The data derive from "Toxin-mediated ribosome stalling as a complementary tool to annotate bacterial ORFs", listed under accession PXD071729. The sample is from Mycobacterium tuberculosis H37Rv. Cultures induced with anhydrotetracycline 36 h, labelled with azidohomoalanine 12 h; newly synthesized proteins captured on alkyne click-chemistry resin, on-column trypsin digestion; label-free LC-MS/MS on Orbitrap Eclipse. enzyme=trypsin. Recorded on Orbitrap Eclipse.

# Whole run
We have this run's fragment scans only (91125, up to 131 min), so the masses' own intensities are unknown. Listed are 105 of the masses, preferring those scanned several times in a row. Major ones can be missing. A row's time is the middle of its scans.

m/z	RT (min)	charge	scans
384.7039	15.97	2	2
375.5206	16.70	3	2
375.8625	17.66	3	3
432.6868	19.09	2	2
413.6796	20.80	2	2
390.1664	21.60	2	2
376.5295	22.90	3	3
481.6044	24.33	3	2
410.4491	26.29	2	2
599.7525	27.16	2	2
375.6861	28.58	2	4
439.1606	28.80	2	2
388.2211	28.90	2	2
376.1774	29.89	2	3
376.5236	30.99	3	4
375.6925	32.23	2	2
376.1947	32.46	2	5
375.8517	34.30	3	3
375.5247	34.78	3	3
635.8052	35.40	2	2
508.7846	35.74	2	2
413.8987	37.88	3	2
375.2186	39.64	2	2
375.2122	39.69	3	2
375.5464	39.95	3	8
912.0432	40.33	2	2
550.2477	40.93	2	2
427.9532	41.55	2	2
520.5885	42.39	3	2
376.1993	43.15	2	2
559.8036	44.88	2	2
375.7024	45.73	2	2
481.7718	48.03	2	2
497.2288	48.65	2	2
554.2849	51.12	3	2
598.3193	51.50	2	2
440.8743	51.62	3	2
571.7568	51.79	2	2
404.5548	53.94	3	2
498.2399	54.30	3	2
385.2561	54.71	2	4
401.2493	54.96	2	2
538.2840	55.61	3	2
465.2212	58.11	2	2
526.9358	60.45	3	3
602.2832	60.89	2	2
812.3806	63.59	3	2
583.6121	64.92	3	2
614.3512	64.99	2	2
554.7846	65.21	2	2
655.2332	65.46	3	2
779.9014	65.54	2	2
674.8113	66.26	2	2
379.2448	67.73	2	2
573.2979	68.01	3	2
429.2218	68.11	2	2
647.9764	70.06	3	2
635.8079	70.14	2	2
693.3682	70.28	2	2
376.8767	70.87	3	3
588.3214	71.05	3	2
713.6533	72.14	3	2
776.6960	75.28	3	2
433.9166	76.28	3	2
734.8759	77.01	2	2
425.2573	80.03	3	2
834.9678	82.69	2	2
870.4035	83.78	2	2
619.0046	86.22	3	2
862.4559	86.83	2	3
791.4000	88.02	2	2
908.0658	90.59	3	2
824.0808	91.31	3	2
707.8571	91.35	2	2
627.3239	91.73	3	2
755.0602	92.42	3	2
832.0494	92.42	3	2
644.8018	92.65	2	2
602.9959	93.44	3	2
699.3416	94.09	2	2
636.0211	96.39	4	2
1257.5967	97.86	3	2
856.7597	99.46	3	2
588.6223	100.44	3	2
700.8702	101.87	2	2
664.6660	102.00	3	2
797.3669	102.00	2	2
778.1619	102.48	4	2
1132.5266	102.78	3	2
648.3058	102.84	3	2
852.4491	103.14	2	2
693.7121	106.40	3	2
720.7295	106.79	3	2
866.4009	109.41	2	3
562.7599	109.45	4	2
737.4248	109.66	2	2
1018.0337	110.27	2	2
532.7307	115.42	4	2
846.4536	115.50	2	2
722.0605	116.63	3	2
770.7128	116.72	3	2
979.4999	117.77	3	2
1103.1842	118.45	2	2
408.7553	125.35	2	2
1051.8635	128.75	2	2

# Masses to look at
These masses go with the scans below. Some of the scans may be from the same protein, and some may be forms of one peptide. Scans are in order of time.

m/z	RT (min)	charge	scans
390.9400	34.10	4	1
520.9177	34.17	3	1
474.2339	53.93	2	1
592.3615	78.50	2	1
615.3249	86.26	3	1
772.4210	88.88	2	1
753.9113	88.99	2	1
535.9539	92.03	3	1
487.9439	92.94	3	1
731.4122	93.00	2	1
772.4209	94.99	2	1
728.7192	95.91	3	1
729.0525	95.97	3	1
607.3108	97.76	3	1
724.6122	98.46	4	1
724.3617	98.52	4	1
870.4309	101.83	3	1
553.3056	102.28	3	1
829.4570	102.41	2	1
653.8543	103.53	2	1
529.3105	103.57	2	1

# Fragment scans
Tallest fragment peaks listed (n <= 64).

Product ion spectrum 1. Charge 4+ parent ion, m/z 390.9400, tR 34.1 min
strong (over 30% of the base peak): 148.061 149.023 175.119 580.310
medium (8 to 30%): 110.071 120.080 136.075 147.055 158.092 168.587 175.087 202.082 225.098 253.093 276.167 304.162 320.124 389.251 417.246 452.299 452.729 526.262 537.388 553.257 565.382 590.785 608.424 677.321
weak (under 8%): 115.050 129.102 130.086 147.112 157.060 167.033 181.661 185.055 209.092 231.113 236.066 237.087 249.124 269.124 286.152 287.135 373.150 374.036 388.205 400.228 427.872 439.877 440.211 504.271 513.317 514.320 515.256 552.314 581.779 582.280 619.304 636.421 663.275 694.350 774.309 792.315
Candidates, best first: {"KDHEFERDDLTR": "almost certain, 99%"}
From: Protein translocase subunit SecA 1 (secA1, P9WGP5)
Ion assignments:
imm(H) 110.07
imm(F) 120.08
y(1)-NH3 158.09
y(1) 175.12
y(2) 276.17
y(6)++ 388.21
y(3) 389.25
y(10)+++ 439.88
y(10)+++ isotope 440.21
y(7)++ 452.73
y(4) 504.27
y(8)++ 526.26
y(9)-H2O++ 581.78
y(9)-H2O++ isotope 582.28
y(9)++ 590.79
y(5) 619.30

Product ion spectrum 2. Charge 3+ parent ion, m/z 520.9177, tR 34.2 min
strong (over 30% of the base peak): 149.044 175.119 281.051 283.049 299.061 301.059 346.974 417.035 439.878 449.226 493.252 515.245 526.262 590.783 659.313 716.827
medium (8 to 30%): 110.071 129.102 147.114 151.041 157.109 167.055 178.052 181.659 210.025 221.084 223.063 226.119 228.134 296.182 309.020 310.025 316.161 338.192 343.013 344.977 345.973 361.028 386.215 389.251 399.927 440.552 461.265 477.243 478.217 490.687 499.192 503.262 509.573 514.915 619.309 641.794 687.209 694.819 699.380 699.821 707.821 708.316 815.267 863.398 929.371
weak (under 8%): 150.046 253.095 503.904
Same neutral mass as scan 1, in a different charge state and at about the same time. The peaks in common include that scan's y(1), y(3), y(5), y(8)++, y(9)++ and y(10)+++.
Candidates, best first: {"KDHEFERDDLTR": "almost certain, 99%"}
From: Protein translocase subunit SecA 1 (secA1, P9WGP5)
Ion assignments:
imm(H) 110.07
y(1)-H2O 157.11
y(1) 175.12
b(2)-H2O 226.12
y(3) 389.25
y(10)+++ 439.88
y(11)+++ 478.22
p-H2O+++ 514.92
p-NH3+++ 515.25
y(8)++ 526.26
y(9)++ 590.78
y(5) 619.31
y(10)++ 659.31
y(11)-H2O++ 707.82
y(11)-NH3++ 708.32
y(11)++ 716.83

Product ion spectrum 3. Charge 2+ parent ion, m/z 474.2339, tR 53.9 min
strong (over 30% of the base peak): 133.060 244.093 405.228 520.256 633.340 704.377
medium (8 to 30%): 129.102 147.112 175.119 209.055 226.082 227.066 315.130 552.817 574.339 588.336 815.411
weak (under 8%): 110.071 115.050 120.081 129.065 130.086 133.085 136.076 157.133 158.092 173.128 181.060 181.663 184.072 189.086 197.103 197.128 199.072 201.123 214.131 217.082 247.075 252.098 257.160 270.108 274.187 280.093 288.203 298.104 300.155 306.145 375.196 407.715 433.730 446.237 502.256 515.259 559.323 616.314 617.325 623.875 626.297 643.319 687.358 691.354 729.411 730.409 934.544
Candidates, best first: {"DQALDMVR": "almost certain, 99%"}
From: Protein translocase subunit SecA 1 (secA1, P9WGP5)
Ion assignments:
y(1)-NH3 158.09
y(1) 175.12
b(2)-H2O 226.08
b(2)-NH3 227.07
b(2) 244.09
internal DM 247.08
y(2)-NH3 257.16
y(2) 274.19
b(3)-NH3 298.10
internal ALD 300.16
b(3) 315.13
y(3) 405.23
y(7)-H2O++ 407.72
y(4) 520.26
y(5)-NH3 616.31
y(5) 633.34
y(6) 704.38
y(7)-NH3 815.41

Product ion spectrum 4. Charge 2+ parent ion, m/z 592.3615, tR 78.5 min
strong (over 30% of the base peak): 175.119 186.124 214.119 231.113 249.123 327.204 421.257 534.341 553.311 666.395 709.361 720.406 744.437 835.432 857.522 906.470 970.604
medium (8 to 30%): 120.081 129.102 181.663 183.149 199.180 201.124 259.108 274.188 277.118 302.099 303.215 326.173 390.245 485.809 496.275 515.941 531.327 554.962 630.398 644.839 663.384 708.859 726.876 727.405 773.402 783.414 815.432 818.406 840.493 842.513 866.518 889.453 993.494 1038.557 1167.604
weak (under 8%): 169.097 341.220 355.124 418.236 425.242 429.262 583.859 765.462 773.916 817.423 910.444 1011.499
Candidates, best first: {"NVLLNVIDRK": "almost certain, 99%"}
From: Protein translocase subunit SecA 1 (secA1, P9WGP5)
Ion assignments:
y(1)-H2O 129.10
a(2) 186.12
b(2) 214.12
y(2) 303.22
b(3) 327.20
internal LLN 341.22
y(3) 418.24
y(7)++ 429.26
y(8)++ 485.81
y(4) 531.33
y(5) 630.40
y(6)-NH3 727.41
y(6) 744.44
y(7)-NH3 840.49
y(7) 857.52
y(8) 970.60

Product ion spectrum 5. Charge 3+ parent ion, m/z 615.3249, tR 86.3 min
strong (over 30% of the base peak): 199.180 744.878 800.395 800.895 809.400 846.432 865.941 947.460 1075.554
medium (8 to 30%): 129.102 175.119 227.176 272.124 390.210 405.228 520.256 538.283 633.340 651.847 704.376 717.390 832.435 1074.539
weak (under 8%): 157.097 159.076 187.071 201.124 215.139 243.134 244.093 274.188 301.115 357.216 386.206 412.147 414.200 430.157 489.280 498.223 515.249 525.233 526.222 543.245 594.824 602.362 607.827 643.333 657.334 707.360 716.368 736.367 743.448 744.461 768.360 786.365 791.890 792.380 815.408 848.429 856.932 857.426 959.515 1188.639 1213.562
Relative to scan 3, this peptide measures about 896.50 Da heavier. The peaks in common include that scan's y(1), y(2), y(3), y(4), y(5) and y(6).
Candidates, best first: {"ILEGENLKDQALDMVR": "almost certain, 99%"}
From: Protein translocase subunit SecA 1 (secA1, P9WGP5)
Ion assignments:
internal EG-CO 159.08
y(1) 175.12
internal EG 187.07
a(2) 199.18
internal LE-CO 215.14
b(2) 227.18
internal LE 243.13
internal EN 244.09
y(2) 274.19
internal GEN 301.12
internal LKD 357.22
y(3) 405.23
internal GENL 414.20
internal EGEN 430.16
y(4) 520.26
y(9)++ 538.28
y(10)++ 594.82
y(5) 633.34
y(11)-NH3++ 643.33
y(11)++ 651.85
y(6) 704.38
y(12)-H2O++ 707.36
y(12)++ 716.37
y(13)-NH3++ 736.37
y(13)++ 744.88
y(14)-H2O++ 800.40
y(14)-H2O++ isotope 800.90
y(14)++ 809.40
y(7)-NH3 815.41
y(7) 832.44
y(15)-H2O++ 856.93
y(15)-NH3++ 857.43
y(15)++ 865.94
y(8) 947.46
y(9) 1075.55
y(10) 1188.64
Probable co-eluting peptide: GVDIEDLVSQR (2+), giving b(2) 157.10, b(3) 272.12, y(3) 390.21, y(4) 489.28, y(5) 602.36, y(6) 717.39, y(7) 846.43, y(8) 959.52, y(9) 1074.54

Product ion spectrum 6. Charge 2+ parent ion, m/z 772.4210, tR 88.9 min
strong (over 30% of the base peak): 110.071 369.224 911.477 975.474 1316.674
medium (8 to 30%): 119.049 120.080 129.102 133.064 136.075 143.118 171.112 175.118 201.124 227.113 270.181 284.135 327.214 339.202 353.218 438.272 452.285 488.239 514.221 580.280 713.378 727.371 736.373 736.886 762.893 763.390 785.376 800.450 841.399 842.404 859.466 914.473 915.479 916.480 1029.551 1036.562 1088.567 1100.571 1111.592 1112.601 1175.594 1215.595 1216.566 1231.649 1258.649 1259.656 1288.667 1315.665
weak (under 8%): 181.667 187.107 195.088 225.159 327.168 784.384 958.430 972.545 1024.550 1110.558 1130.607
Candidates, best first: {"LGVVSIPTNM[+15.9949]PMIR": "about even, 60%", "LGVVSIPTNMPM[+15.9949]IR": "less likely, 30%"}
Too few site-determining ions to place the modification firmly.
From: Protein translocase subunit SecA 1 (secA1, P9WGP5)
Ion assignments under the best match:
a(2) 143.12
b(2) 171.11
y(1) 175.12
b(3) 270.18
b(5)-H2O 438.27
y(8)++ 488.24
y(6)-CH4SO 713.38
y(8)-CH4SO 911.48
y(8) 975.47
y(9) 1088.57
y(10)-CH4SO 1111.59
y(10)-CH4SO isotope 1112.60
y(10) 1175.59
Probable co-eluting peptide: GIRPLFDDITEGHA (2+), giving y(2) 227.11, y(3) 284.14, b(3) 327.21, y(5) 514.22, b(8) 914.47

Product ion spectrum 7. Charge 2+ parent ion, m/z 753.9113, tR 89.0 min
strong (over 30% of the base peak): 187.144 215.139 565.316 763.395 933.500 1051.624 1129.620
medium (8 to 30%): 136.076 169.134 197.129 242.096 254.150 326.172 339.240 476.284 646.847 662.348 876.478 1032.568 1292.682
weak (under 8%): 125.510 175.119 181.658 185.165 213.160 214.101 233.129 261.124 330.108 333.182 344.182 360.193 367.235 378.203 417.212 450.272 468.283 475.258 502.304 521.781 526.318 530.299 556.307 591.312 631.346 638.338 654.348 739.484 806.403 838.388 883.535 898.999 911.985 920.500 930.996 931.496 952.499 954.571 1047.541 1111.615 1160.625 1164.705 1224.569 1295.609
Candidates, best first: {"TLYPVGITADSLTR": "almost certain, 99%"}
From: Protein translocase subunit SecA 1 (secA1, P9WGP5)
Ion assignments:
imm(Y) 136.08
y(1) 175.12
a(2) 187.14
b(2)-H2O 197.13
b(2) 215.14
internal YP-CO 233.13
internal PVG 254.15
internal YP 261.12
b(3)-H2O 360.19
internal PVGI 367.24
b(3) 378.20
internal YPVG 417.21
internal PVGIT 468.28
b(4) 475.26
y(4) 476.28
y(11)++ 565.32
y(5) 591.31
b(6) 631.35
y(12)-NH3++ 638.34
y(12)++ 646.85
y(6) 662.35
y(7) 763.40
y(8) 876.48
y(9) 933.50
y(10) 1032.57
y(11)-H2O 1111.62
y(11) 1129.62
y(12) 1292.68
Probable co-eluting peptide: LTELPAGSPVAVVVR (2+), giving b(3) 344.18, y(7) 739.48, y(9) 883.54, y(10) 954.57, y(11) 1051.62, y(12) 1164.71

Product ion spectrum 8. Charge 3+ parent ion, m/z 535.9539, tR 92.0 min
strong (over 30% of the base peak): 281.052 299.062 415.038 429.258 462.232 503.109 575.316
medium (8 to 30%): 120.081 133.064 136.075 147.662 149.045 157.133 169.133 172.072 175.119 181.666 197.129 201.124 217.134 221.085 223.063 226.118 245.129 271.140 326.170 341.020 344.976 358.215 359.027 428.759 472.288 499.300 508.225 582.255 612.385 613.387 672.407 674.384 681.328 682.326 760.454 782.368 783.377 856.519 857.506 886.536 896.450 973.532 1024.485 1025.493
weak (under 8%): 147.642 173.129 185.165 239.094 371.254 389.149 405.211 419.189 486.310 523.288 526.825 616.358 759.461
Candidates, best first: {"EVIEAGGLYVLGTER": "highly likely, 90%"}
From: Protein translocase subunit SecA 1 (secA1, P9WGP5)
Ion assignments:
imm(Y) 136.08
y(1) 175.12
a(2) 201.12
y(3) 405.21
y(4) 462.23
y(5) 575.32
y(6) 674.38

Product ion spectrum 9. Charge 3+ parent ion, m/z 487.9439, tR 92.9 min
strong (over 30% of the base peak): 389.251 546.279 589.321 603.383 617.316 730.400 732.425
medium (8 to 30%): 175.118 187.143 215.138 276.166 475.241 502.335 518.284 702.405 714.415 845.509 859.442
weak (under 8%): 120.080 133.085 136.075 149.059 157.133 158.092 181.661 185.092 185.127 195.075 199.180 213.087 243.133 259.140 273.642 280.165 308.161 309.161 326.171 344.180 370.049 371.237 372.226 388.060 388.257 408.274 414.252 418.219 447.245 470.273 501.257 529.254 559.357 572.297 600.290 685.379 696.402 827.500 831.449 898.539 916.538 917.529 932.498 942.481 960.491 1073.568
Candidates, best first: {"RFNGAALETLLTR": "almost certain, 99%"}
From: Protein translocase subunit SecA 1 (secA1, P9WGP5)
Ion assignments:
imm(F) 120.08
internal AL-CO 157.13
y(1)-NH3 158.09
y(1) 175.12
internal AL 185.13
internal TL-CO 187.14
internal TL 215.14
internal LE 243.13
y(2)-NH3 259.14
b(5)++ 273.64
y(2) 276.17
b(6)++ 309.16
internal LET-H2O 326.17
internal LET 344.18
y(3)-H2O 371.24
y(3)-NH3 372.23
y(3) 389.25
y(7)-H2O++ 414.25
b(3) 418.22
a(4) 447.25
b(4) 475.24
y(4) 502.34
a(5) 518.28
b(5)-NH3 529.25
b(5) 546.28
a(6) 589.32
b(6)-NH3 600.29
y(5) 603.38
b(6) 617.32
a(7) 702.41
y(6)-H2O 714.42
b(7) 730.40
y(6) 732.43
y(7)-H2O 827.50
a(8) 831.45
y(7) 845.51
b(8) 859.44
y(8)-H2O 898.54
y(8) 916.54
a(9) 932.50
b(9)-H2O 942.48
b(9) 960.49
b(10) 1073.57

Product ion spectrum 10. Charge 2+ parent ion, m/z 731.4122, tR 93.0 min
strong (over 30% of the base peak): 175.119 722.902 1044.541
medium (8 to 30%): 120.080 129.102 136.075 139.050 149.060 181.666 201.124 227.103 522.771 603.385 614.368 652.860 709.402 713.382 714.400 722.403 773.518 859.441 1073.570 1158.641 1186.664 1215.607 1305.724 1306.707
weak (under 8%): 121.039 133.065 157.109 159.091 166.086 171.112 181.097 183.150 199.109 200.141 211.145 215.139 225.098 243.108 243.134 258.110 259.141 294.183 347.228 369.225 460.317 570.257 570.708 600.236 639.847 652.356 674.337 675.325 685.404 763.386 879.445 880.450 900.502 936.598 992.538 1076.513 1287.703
Same neutral mass as scan 9, at another charge and at about the same time. Recurring here: that scan's b(8), b(10), y(1) and y(5).
Candidates, best first: {"RFNGAALETLLTR": "almost certain, 99%"}
From: Protein translocase subunit SecA 1 (secA1, P9WGP5)
Ion assignments:
imm(F) 120.08
y(1)-H2O 157.11
y(1) 175.12
internal NGA 243.11
y(2)-NH3 259.14
y(5) 603.39
b(7)-NH3 713.38
p-H2O++ 722.40
p-NH3++ 722.90
b(8) 859.44
b(10) 1073.57
y(11) 1158.64
b(11) 1186.66
b(12) 1287.70
y(12) 1305.72

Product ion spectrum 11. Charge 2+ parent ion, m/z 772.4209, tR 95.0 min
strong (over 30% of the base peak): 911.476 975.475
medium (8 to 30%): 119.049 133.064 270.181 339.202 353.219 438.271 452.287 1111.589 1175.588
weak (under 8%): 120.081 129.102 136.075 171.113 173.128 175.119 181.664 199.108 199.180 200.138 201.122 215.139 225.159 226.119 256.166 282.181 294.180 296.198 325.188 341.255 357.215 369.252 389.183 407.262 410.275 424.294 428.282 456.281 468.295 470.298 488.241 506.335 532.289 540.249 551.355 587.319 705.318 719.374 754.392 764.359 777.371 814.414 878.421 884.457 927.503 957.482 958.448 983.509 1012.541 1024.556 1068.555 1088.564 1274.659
Candidates, best first: {"LGVVSIPTNMPM[+15.9949]IR": "almost certain, 98%"}
From: Protein translocase subunit SecA 1 (secA1, P9WGP5)
Ion assignments:
b(2) 171.11
internal SI-CO 173.13
y(1) 175.12
internal PT 199.11
internal SI 201.12
internal GVV 256.17
b(3) 270.18
a(4) 341.26
b(4) 369.25
b(5)-H2O 438.27
b(5) 456.28
y(4)-CH4SO 468.30
y(8)++ 488.24
y(4) 532.29
b(6)-H2O 551.36
y(6) 777.37
y(7) 878.42
y(8)-CH4SO 911.48
y(8)-NH3 958.45
y(8) 975.48
b(10) 1012.54
y(9)-CH4SO 1024.56
y(9) 1088.56
y(10)-CH4SO 1111.59
y(10) 1175.59
y(11) 1274.66

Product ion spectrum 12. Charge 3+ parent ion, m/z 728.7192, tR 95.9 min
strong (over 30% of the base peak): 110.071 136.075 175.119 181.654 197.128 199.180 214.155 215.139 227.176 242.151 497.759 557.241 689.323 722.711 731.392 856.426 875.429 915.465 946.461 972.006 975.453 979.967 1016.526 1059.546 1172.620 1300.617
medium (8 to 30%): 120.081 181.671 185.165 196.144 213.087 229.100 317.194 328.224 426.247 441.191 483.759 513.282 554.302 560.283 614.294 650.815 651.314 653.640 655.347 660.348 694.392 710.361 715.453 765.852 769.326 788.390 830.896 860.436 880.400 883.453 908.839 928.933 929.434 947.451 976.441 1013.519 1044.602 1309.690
Candidates, best first: {"QLLTQQYHLLASVEQDAAR": "almost certain, 99%"}
From: Nucleotidyl transferase AbiEii/AbiGii toxin family protein (Rv0078A, L7N686)
Ion assignments:
imm(H) 110.07
imm(Y) 136.08
y(1) 175.12
internal LT-H2O 197.13
a(2) 214.16
internal LT 215.14
b(2) 242.15
y(3) 317.19
b(8)-H2O++ 497.76
b(9)-H2O++ 554.30
y(5) 560.28
y(12)++ 655.35
y(6) 689.32
b(6)-H2O 694.39
p-H2O+++ 722.71
y(7) 788.39
y(15)-NH3++ 856.43
y(8) 875.43
y(16)++ 915.47
y(9)-NH3 929.43
y(9) 946.46
y(17)++ 972.01
y(10) 1059.55
y(11) 1172.62
y(12) 1309.69
Probable co-eluting peptide: LLTPMVNDPDLDEAFSHAAK (3+), giving b(2) 227.18, b(3) 328.22, y(4) 426.25, y(5) 513.28, y(6) 660.35, y(9) 975.45, y(12) 1300.62

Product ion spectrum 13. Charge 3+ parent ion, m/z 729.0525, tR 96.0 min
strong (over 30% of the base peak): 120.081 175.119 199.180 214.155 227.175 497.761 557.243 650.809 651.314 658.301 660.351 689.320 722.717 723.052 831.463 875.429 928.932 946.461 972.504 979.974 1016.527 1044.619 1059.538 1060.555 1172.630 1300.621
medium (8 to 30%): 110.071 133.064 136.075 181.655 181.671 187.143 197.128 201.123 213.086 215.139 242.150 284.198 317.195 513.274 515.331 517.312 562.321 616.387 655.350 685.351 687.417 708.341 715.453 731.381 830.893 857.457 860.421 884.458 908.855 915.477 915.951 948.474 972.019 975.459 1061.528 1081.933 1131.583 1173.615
Candidates, best first: {"QLLTQQYHLLASVEQDAAR via the M+1 peak": "almost certain, 99%"}
From: Nucleotidyl transferase AbiEii/AbiGii toxin family protein (Rv0078A, L7N686)
Ion assignments:
imm(H) 110.07
imm(Y) 136.08
y(1) 175.12
a(2) 214.16
b(2) 242.15
y(3) 317.20
b(8)-H2O++ 497.76
y(12)++ 655.35
y(6) 689.32
p-H2O+++ 722.72
p-NH3+++ 723.05
b(7)-H2O 857.46
y(8) 875.43
y(16)++ 915.48
y(9) 946.46
y(17)++ 972.02
y(10) 1059.54
y(11) 1172.63

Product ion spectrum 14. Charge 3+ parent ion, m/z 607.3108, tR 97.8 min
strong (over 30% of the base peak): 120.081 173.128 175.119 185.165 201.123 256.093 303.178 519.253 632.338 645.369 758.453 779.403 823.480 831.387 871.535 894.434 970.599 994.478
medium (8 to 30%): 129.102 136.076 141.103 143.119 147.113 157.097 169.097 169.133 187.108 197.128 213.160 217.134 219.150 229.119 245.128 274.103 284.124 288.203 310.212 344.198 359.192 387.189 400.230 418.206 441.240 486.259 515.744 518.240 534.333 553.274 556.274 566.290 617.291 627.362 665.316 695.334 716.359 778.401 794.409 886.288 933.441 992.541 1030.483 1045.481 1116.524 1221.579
Candidates, best first: {"GTDIVLGGNVDFLTDQR": "almost certain, 99%"}
From: Protein translocase subunit SecA 1 (secA1, P9WGP5)
Ion assignments:
imm(F) 120.08
y(1) 175.12
b(3)-H2O 256.09
b(3) 274.10
y(2) 303.18
a(4) 359.19
b(4) 387.19
y(3) 418.21
b(5) 486.26
y(4) 519.25
y(5) 632.34
y(6) 779.40
y(7) 894.43
y(11) 1221.58
Probable co-eluting peptide: FPVLLGGAALTR (2+), giving b(2) 245.13, b(3) 344.20, y(7) 645.37, y(8) 758.45, y(9) 871.54

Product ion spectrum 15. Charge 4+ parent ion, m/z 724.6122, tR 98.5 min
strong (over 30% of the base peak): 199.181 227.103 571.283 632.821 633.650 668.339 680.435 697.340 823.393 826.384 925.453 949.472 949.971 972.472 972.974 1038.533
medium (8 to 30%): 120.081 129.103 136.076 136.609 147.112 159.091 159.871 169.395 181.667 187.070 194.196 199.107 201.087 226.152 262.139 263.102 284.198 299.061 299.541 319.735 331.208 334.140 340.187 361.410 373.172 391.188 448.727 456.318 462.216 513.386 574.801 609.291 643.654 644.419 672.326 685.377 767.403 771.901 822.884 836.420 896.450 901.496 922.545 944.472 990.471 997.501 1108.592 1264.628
Candidates, best first: {"ERGLDPVETPEEYEAAWHSELPIVK via the M+1 peak": "highly likely, 90%"}
From: Protein translocase subunit SecA 1 (secA1, P9WGP5)
Ion assignments:
y(1)-H2O 129.10
imm(Y) 136.08
y(1) 147.11
imm(W) 159.09
internal ELP 340.19
b(8)++ 448.73
y(4) 456.32
b(5) 571.28
b(6) 668.34
y(6)-H2O 680.44
b(7) 767.40
y(13)++ 771.90
b(14)++ 822.88
b(14)++ isotope 823.39
y(14)++ 836.42
b(8) 896.45
y(8) 922.55
y(16)++ 949.47
y(16)++ isotope 949.97
b(9) 997.50

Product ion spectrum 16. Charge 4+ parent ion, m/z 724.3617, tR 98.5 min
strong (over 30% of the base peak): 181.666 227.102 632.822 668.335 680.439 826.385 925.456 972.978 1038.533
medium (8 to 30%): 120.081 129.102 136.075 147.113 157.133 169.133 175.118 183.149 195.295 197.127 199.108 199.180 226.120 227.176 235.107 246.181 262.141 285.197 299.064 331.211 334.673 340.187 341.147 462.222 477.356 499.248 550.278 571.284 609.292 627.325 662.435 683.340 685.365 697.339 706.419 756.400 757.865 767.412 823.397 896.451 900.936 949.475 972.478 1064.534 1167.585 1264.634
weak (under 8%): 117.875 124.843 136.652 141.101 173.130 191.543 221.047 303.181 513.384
Candidates, best first: {"ERGLDPVETPEEYEAAWHSELPIVK": "highly likely, 90%"}
From: Protein translocase subunit SecA 1 (secA1, P9WGP5)
Ion assignments:
y(1)-H2O 129.10
imm(Y) 136.08
y(1) 147.11
y(2) 246.18
b(6)++ 334.67
internal ELP 340.19
b(9)++ 499.25
b(5) 571.28
b(6) 668.34
y(6)-H2O 680.44
b(7) 767.41
b(8) 896.45
y(15)++ 900.94
y(16)++ 949.48
y(18)++ 1064.53

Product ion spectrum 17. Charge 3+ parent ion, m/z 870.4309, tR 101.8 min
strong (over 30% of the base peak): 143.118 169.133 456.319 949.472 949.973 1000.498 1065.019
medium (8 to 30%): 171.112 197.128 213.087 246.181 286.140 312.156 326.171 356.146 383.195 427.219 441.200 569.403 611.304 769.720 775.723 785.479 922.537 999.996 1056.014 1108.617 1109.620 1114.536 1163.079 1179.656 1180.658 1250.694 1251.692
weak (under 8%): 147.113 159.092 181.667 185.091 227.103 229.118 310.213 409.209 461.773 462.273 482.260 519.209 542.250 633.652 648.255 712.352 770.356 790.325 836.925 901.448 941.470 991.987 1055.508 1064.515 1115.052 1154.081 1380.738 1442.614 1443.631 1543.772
Against scan 16, the neutral mass is about 285.15 Da lighter. The peaks in common include scan 16's y(1), y(2), y(16)++ and y(18)++. Moved by the same mass: scan 16's b(5) to 286.14 (b(3) here), b(6) to 383.20 (b(4) here), b(7) to 482.26 (b(5) here), b(8) to 611.30 (b(6) here).
Candidates, best first: {"GLDPVETPEEYEAAWHSELPIVK": "almost certain, 99%"}
From: Protein translocase subunit SecA 1 (secA1, P9WGP5)
Ion assignments:
a(2) 143.12
y(1) 147.11
imm(W) 159.09
b(2) 171.11
y(2) 246.18
b(3) 286.14
internal PIV 310.21
internal DPV 312.16
internal LDP 326.17
internal PEE 356.15
b(4) 383.20
internal PVET 427.22
internal DPVE 441.20
y(4) 456.32
y(8)++ 461.77
y(8)++ isotope 462.27
b(5) 482.26
internal PEEY 519.21
y(5) 569.40
b(6) 611.30
internal PEEYE 648.26
b(7) 712.35
y(7) 785.48
y(8) 922.54
y(16)++ 949.47
y(17)++ 1000.00
y(18)-H2O++ 1055.51
y(18)++ 1064.52
y(9) 1108.62
y(9) isotope 1109.62
y(10) 1179.66
y(10) isotope 1180.66
y(11) 1250.69
y(11) isotope 1251.69

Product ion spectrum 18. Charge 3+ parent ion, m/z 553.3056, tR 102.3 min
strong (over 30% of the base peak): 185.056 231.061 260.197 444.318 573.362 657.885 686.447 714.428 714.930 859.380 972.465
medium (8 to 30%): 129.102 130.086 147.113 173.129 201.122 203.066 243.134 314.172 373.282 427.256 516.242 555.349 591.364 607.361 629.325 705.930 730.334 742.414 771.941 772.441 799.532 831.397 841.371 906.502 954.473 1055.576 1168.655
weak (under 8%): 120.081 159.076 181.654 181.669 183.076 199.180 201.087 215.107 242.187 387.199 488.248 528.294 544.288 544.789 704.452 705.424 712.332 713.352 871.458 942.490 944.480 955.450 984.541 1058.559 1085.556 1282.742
Candidates, best first: {"DDLTREELLEALLK": "almost certain, 99%"}
From: Protein translocase subunit SecA 1 (secA1, P9WGP5)
Ion assignments:
y(1)-H2O 129.10
y(1)-NH3 130.09
y(1) 147.11
internal EA-H2O 183.08
internal EA 201.09
a(2) 203.07
b(2) 231.06
y(2)-H2O 242.19
internal EL 243.13
y(2) 260.20
internal LEA 314.17
y(3) 373.28
internal TRE 387.20
internal LLEA 427.26
y(4) 444.32
internal TREE 516.24
y(5)-H2O 555.35
y(5) 573.36
y(10)++ 607.36
y(11)++ 657.89
y(6) 686.45
y(12)-H2O++ 705.42
y(12)-H2O++ isotope 705.93
b(6)-H2O 712.33
y(12)++ 714.43
y(12)++ isotope 714.93
b(6) 730.33
y(13)++ 771.94
y(13)++ isotope 772.44
y(7) 799.53
b(7)-H2O 841.37
b(7) 859.38
b(8) 972.47
b(9) 1085.56

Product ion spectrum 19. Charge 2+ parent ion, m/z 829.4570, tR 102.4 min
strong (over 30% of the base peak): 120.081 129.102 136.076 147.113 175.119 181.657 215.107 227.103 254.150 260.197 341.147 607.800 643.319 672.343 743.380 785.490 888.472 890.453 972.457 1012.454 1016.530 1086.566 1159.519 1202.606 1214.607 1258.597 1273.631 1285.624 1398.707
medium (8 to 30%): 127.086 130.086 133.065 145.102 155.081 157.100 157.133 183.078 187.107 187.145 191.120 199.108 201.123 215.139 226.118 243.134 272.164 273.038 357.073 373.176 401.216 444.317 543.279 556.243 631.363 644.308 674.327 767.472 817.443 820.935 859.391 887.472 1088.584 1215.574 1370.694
The same neutral mass as scan 18, in a different charge state and at about the same time. Shared peaks include scan 18's b(7), b(8), y(1), y(2) and y(4).
Candidates, best first: {"DDLTREELLEALLK": "almost certain, 98%"}
From: Protein translocase subunit SecA 1 (secA1, P9WGP5)
Ion assignments:
y(1)-H2O 129.10
y(1)-NH3 130.09
y(1) 147.11
y(2) 260.20
y(4) 444.32
b(9)++ 543.28
b(10)++ 607.80
b(11)++ 643.32
p-NH3++ 820.94
b(7) 859.39
b(8) 972.46
b(10) 1214.61
b(11) 1285.62
b(12) 1398.71

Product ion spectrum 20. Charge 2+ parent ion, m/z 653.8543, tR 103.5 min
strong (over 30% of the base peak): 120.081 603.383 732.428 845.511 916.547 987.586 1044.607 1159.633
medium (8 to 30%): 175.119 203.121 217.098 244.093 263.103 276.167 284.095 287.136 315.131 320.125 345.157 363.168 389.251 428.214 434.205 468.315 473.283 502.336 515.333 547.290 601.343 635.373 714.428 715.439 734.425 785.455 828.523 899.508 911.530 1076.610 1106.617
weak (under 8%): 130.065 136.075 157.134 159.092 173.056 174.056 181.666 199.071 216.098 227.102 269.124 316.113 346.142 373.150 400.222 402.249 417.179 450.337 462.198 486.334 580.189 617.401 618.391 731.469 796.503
Relative to scan 9, this peptide measures about 155.12 Da lighter. Recurring here: that scan's y(1), y(2), y(3), y(4), y(5), y(6), y(7) and y(8). Moved by the same mass: scan 9's b(3) to 263.10 (b(2) here), b(4) to 320.13 (b(3) here), b(6) to 462.20 (b(5) here).
Candidates, best first: {"FN[+0.9840]GAALETLLTR": "almost certain, 99%"}
From: Protein translocase subunit SecA 1 (secA1, P9WGP5)
Ion assignments:
imm(F) 120.08
internal N[+0.9840]G 173.06
y(1) 175.12
internal N[+0.9840]GA 244.09
b(2) 263.10
y(2) 276.17
internal N[+0.9840]GAA 315.13
b(3) 320.13
b(4)-H2O 373.15
y(3) 389.25
a(5) 434.21
b(5) 462.20
y(4) 502.34
y(5) 603.38
y(6) 732.43
y(7) 845.51
y(8) 916.55
y(9) 987.59
y(10) 1044.61
y(11) 1159.63

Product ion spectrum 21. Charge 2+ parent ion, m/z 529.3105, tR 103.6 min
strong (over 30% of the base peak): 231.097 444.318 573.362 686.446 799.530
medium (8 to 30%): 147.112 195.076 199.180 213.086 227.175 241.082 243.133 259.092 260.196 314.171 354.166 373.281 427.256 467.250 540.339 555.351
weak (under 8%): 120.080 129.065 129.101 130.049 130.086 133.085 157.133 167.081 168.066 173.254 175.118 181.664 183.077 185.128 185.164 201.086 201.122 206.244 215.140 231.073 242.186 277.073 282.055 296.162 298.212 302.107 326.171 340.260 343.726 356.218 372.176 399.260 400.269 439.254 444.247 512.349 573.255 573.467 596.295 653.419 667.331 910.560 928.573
Compared with scan 18, the neutral mass is about 600.29 Da lighter. Shared peaks include scan 18's y(1), y(2), y(3), y(4), y(5), y(6) and y(7). Moved by the same mass: that scan's b(7) to 259.09 (b(2) here), b(8) to 372.18 (b(3) here).
Candidates, best first: {"EELLEALLK": "almost certain, 99%"}
From: Protein translocase subunit SecA 1 (secA1, P9WGP5)
Ion assignments:
y(1)-H2O 129.10
y(1)-NH3 130.09
y(1) 147.11
internal AL-CO 157.13
internal EA-H2O 183.08
internal AL 185.13
internal LL-CO 199.18
internal EA 201.09
internal EL-CO 215.14
internal LL 227.18
a(2) 231.10
b(2)-H2O 241.08
y(2)-H2O 242.19
internal EL 243.13
b(2) 259.09
y(2) 260.20
internal LEA-H2O 296.16
internal ALL 298.21
internal LEA 314.17
y(6)++ 343.73
b(3)-H2O 354.17
internal ELL 356.22
b(3) 372.18
y(3) 373.28
y(7)++ 400.27
internal LLEA 427.26
y(4) 444.32
b(4)-H2O 467.25
y(5)-H2O 555.35
y(5) 573.36
b(5)-H2O 596.30
b(6)-H2O 667.33
y(6) 686.45
y(7) 799.53
y(8)-H2O 910.56
y(8) 928.57

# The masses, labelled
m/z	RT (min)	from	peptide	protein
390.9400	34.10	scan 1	KDHEFERDDLTR	secA1
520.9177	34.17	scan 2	KDHEFERDDLTR	secA1
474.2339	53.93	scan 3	DQALDMVR	secA1
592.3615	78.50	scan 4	NVLLNVIDRK	secA1
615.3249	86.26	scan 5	ILEGENLKDQALDMVR	secA1
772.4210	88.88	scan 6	LGVVSIPTNM[+15.9949]PMIR (site uncertain)	secA1
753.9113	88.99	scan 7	TLYPVGITADSLTR	secA1
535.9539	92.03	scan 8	EVIEAGGLYVLGTER	secA1
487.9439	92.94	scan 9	RFNGAALETLLTR	secA1
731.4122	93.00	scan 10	RFNGAALETLLTR	secA1
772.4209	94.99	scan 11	LGVVSIPTNMPM[+15.9949]IR	secA1
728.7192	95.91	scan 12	QLLTQQYHLLASVEQDAAR	Nucleotidyl transferase AbiEii/AbiGii toxin family protein (L7N686)
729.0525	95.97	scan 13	QLLTQQYHLLASVEQDAAR via the M+1 peak	Nucleotidyl transferase AbiEii/AbiGii toxin family protein (L7N686)
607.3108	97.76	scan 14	GTDIVLGGNVDFLTDQR	secA1
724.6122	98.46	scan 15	ERGLDPVETPEEYEAAWHSELPIVK via the M+1 peak	secA1
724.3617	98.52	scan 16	ERGLDPVETPEEYEAAWHSELPIVK	secA1
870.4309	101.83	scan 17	GLDPVETPEEYEAAWHSELPIVK	secA1
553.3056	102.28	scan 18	DDLTREELLEALLK	secA1
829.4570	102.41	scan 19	DDLTREELLEALLK	secA1
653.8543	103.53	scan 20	FN[+0.9840]GAALETLLTR	secA1
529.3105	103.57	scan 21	EELLEALLK	secA1

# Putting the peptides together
- Scans 1, 2, 3, 4, 5, 6, 7, 8, 9, 10, 11, 14, 15, 16, 17, 18, 19, 20 and 21: 14 peptides of Protein translocase subunit SecA 1 (secA1, P9WGP5). These scans cover residues 388-401, 491-507, 510-534, 543-557, 593-605, 662-677, 707-741 and 769-778 of its 949 residues.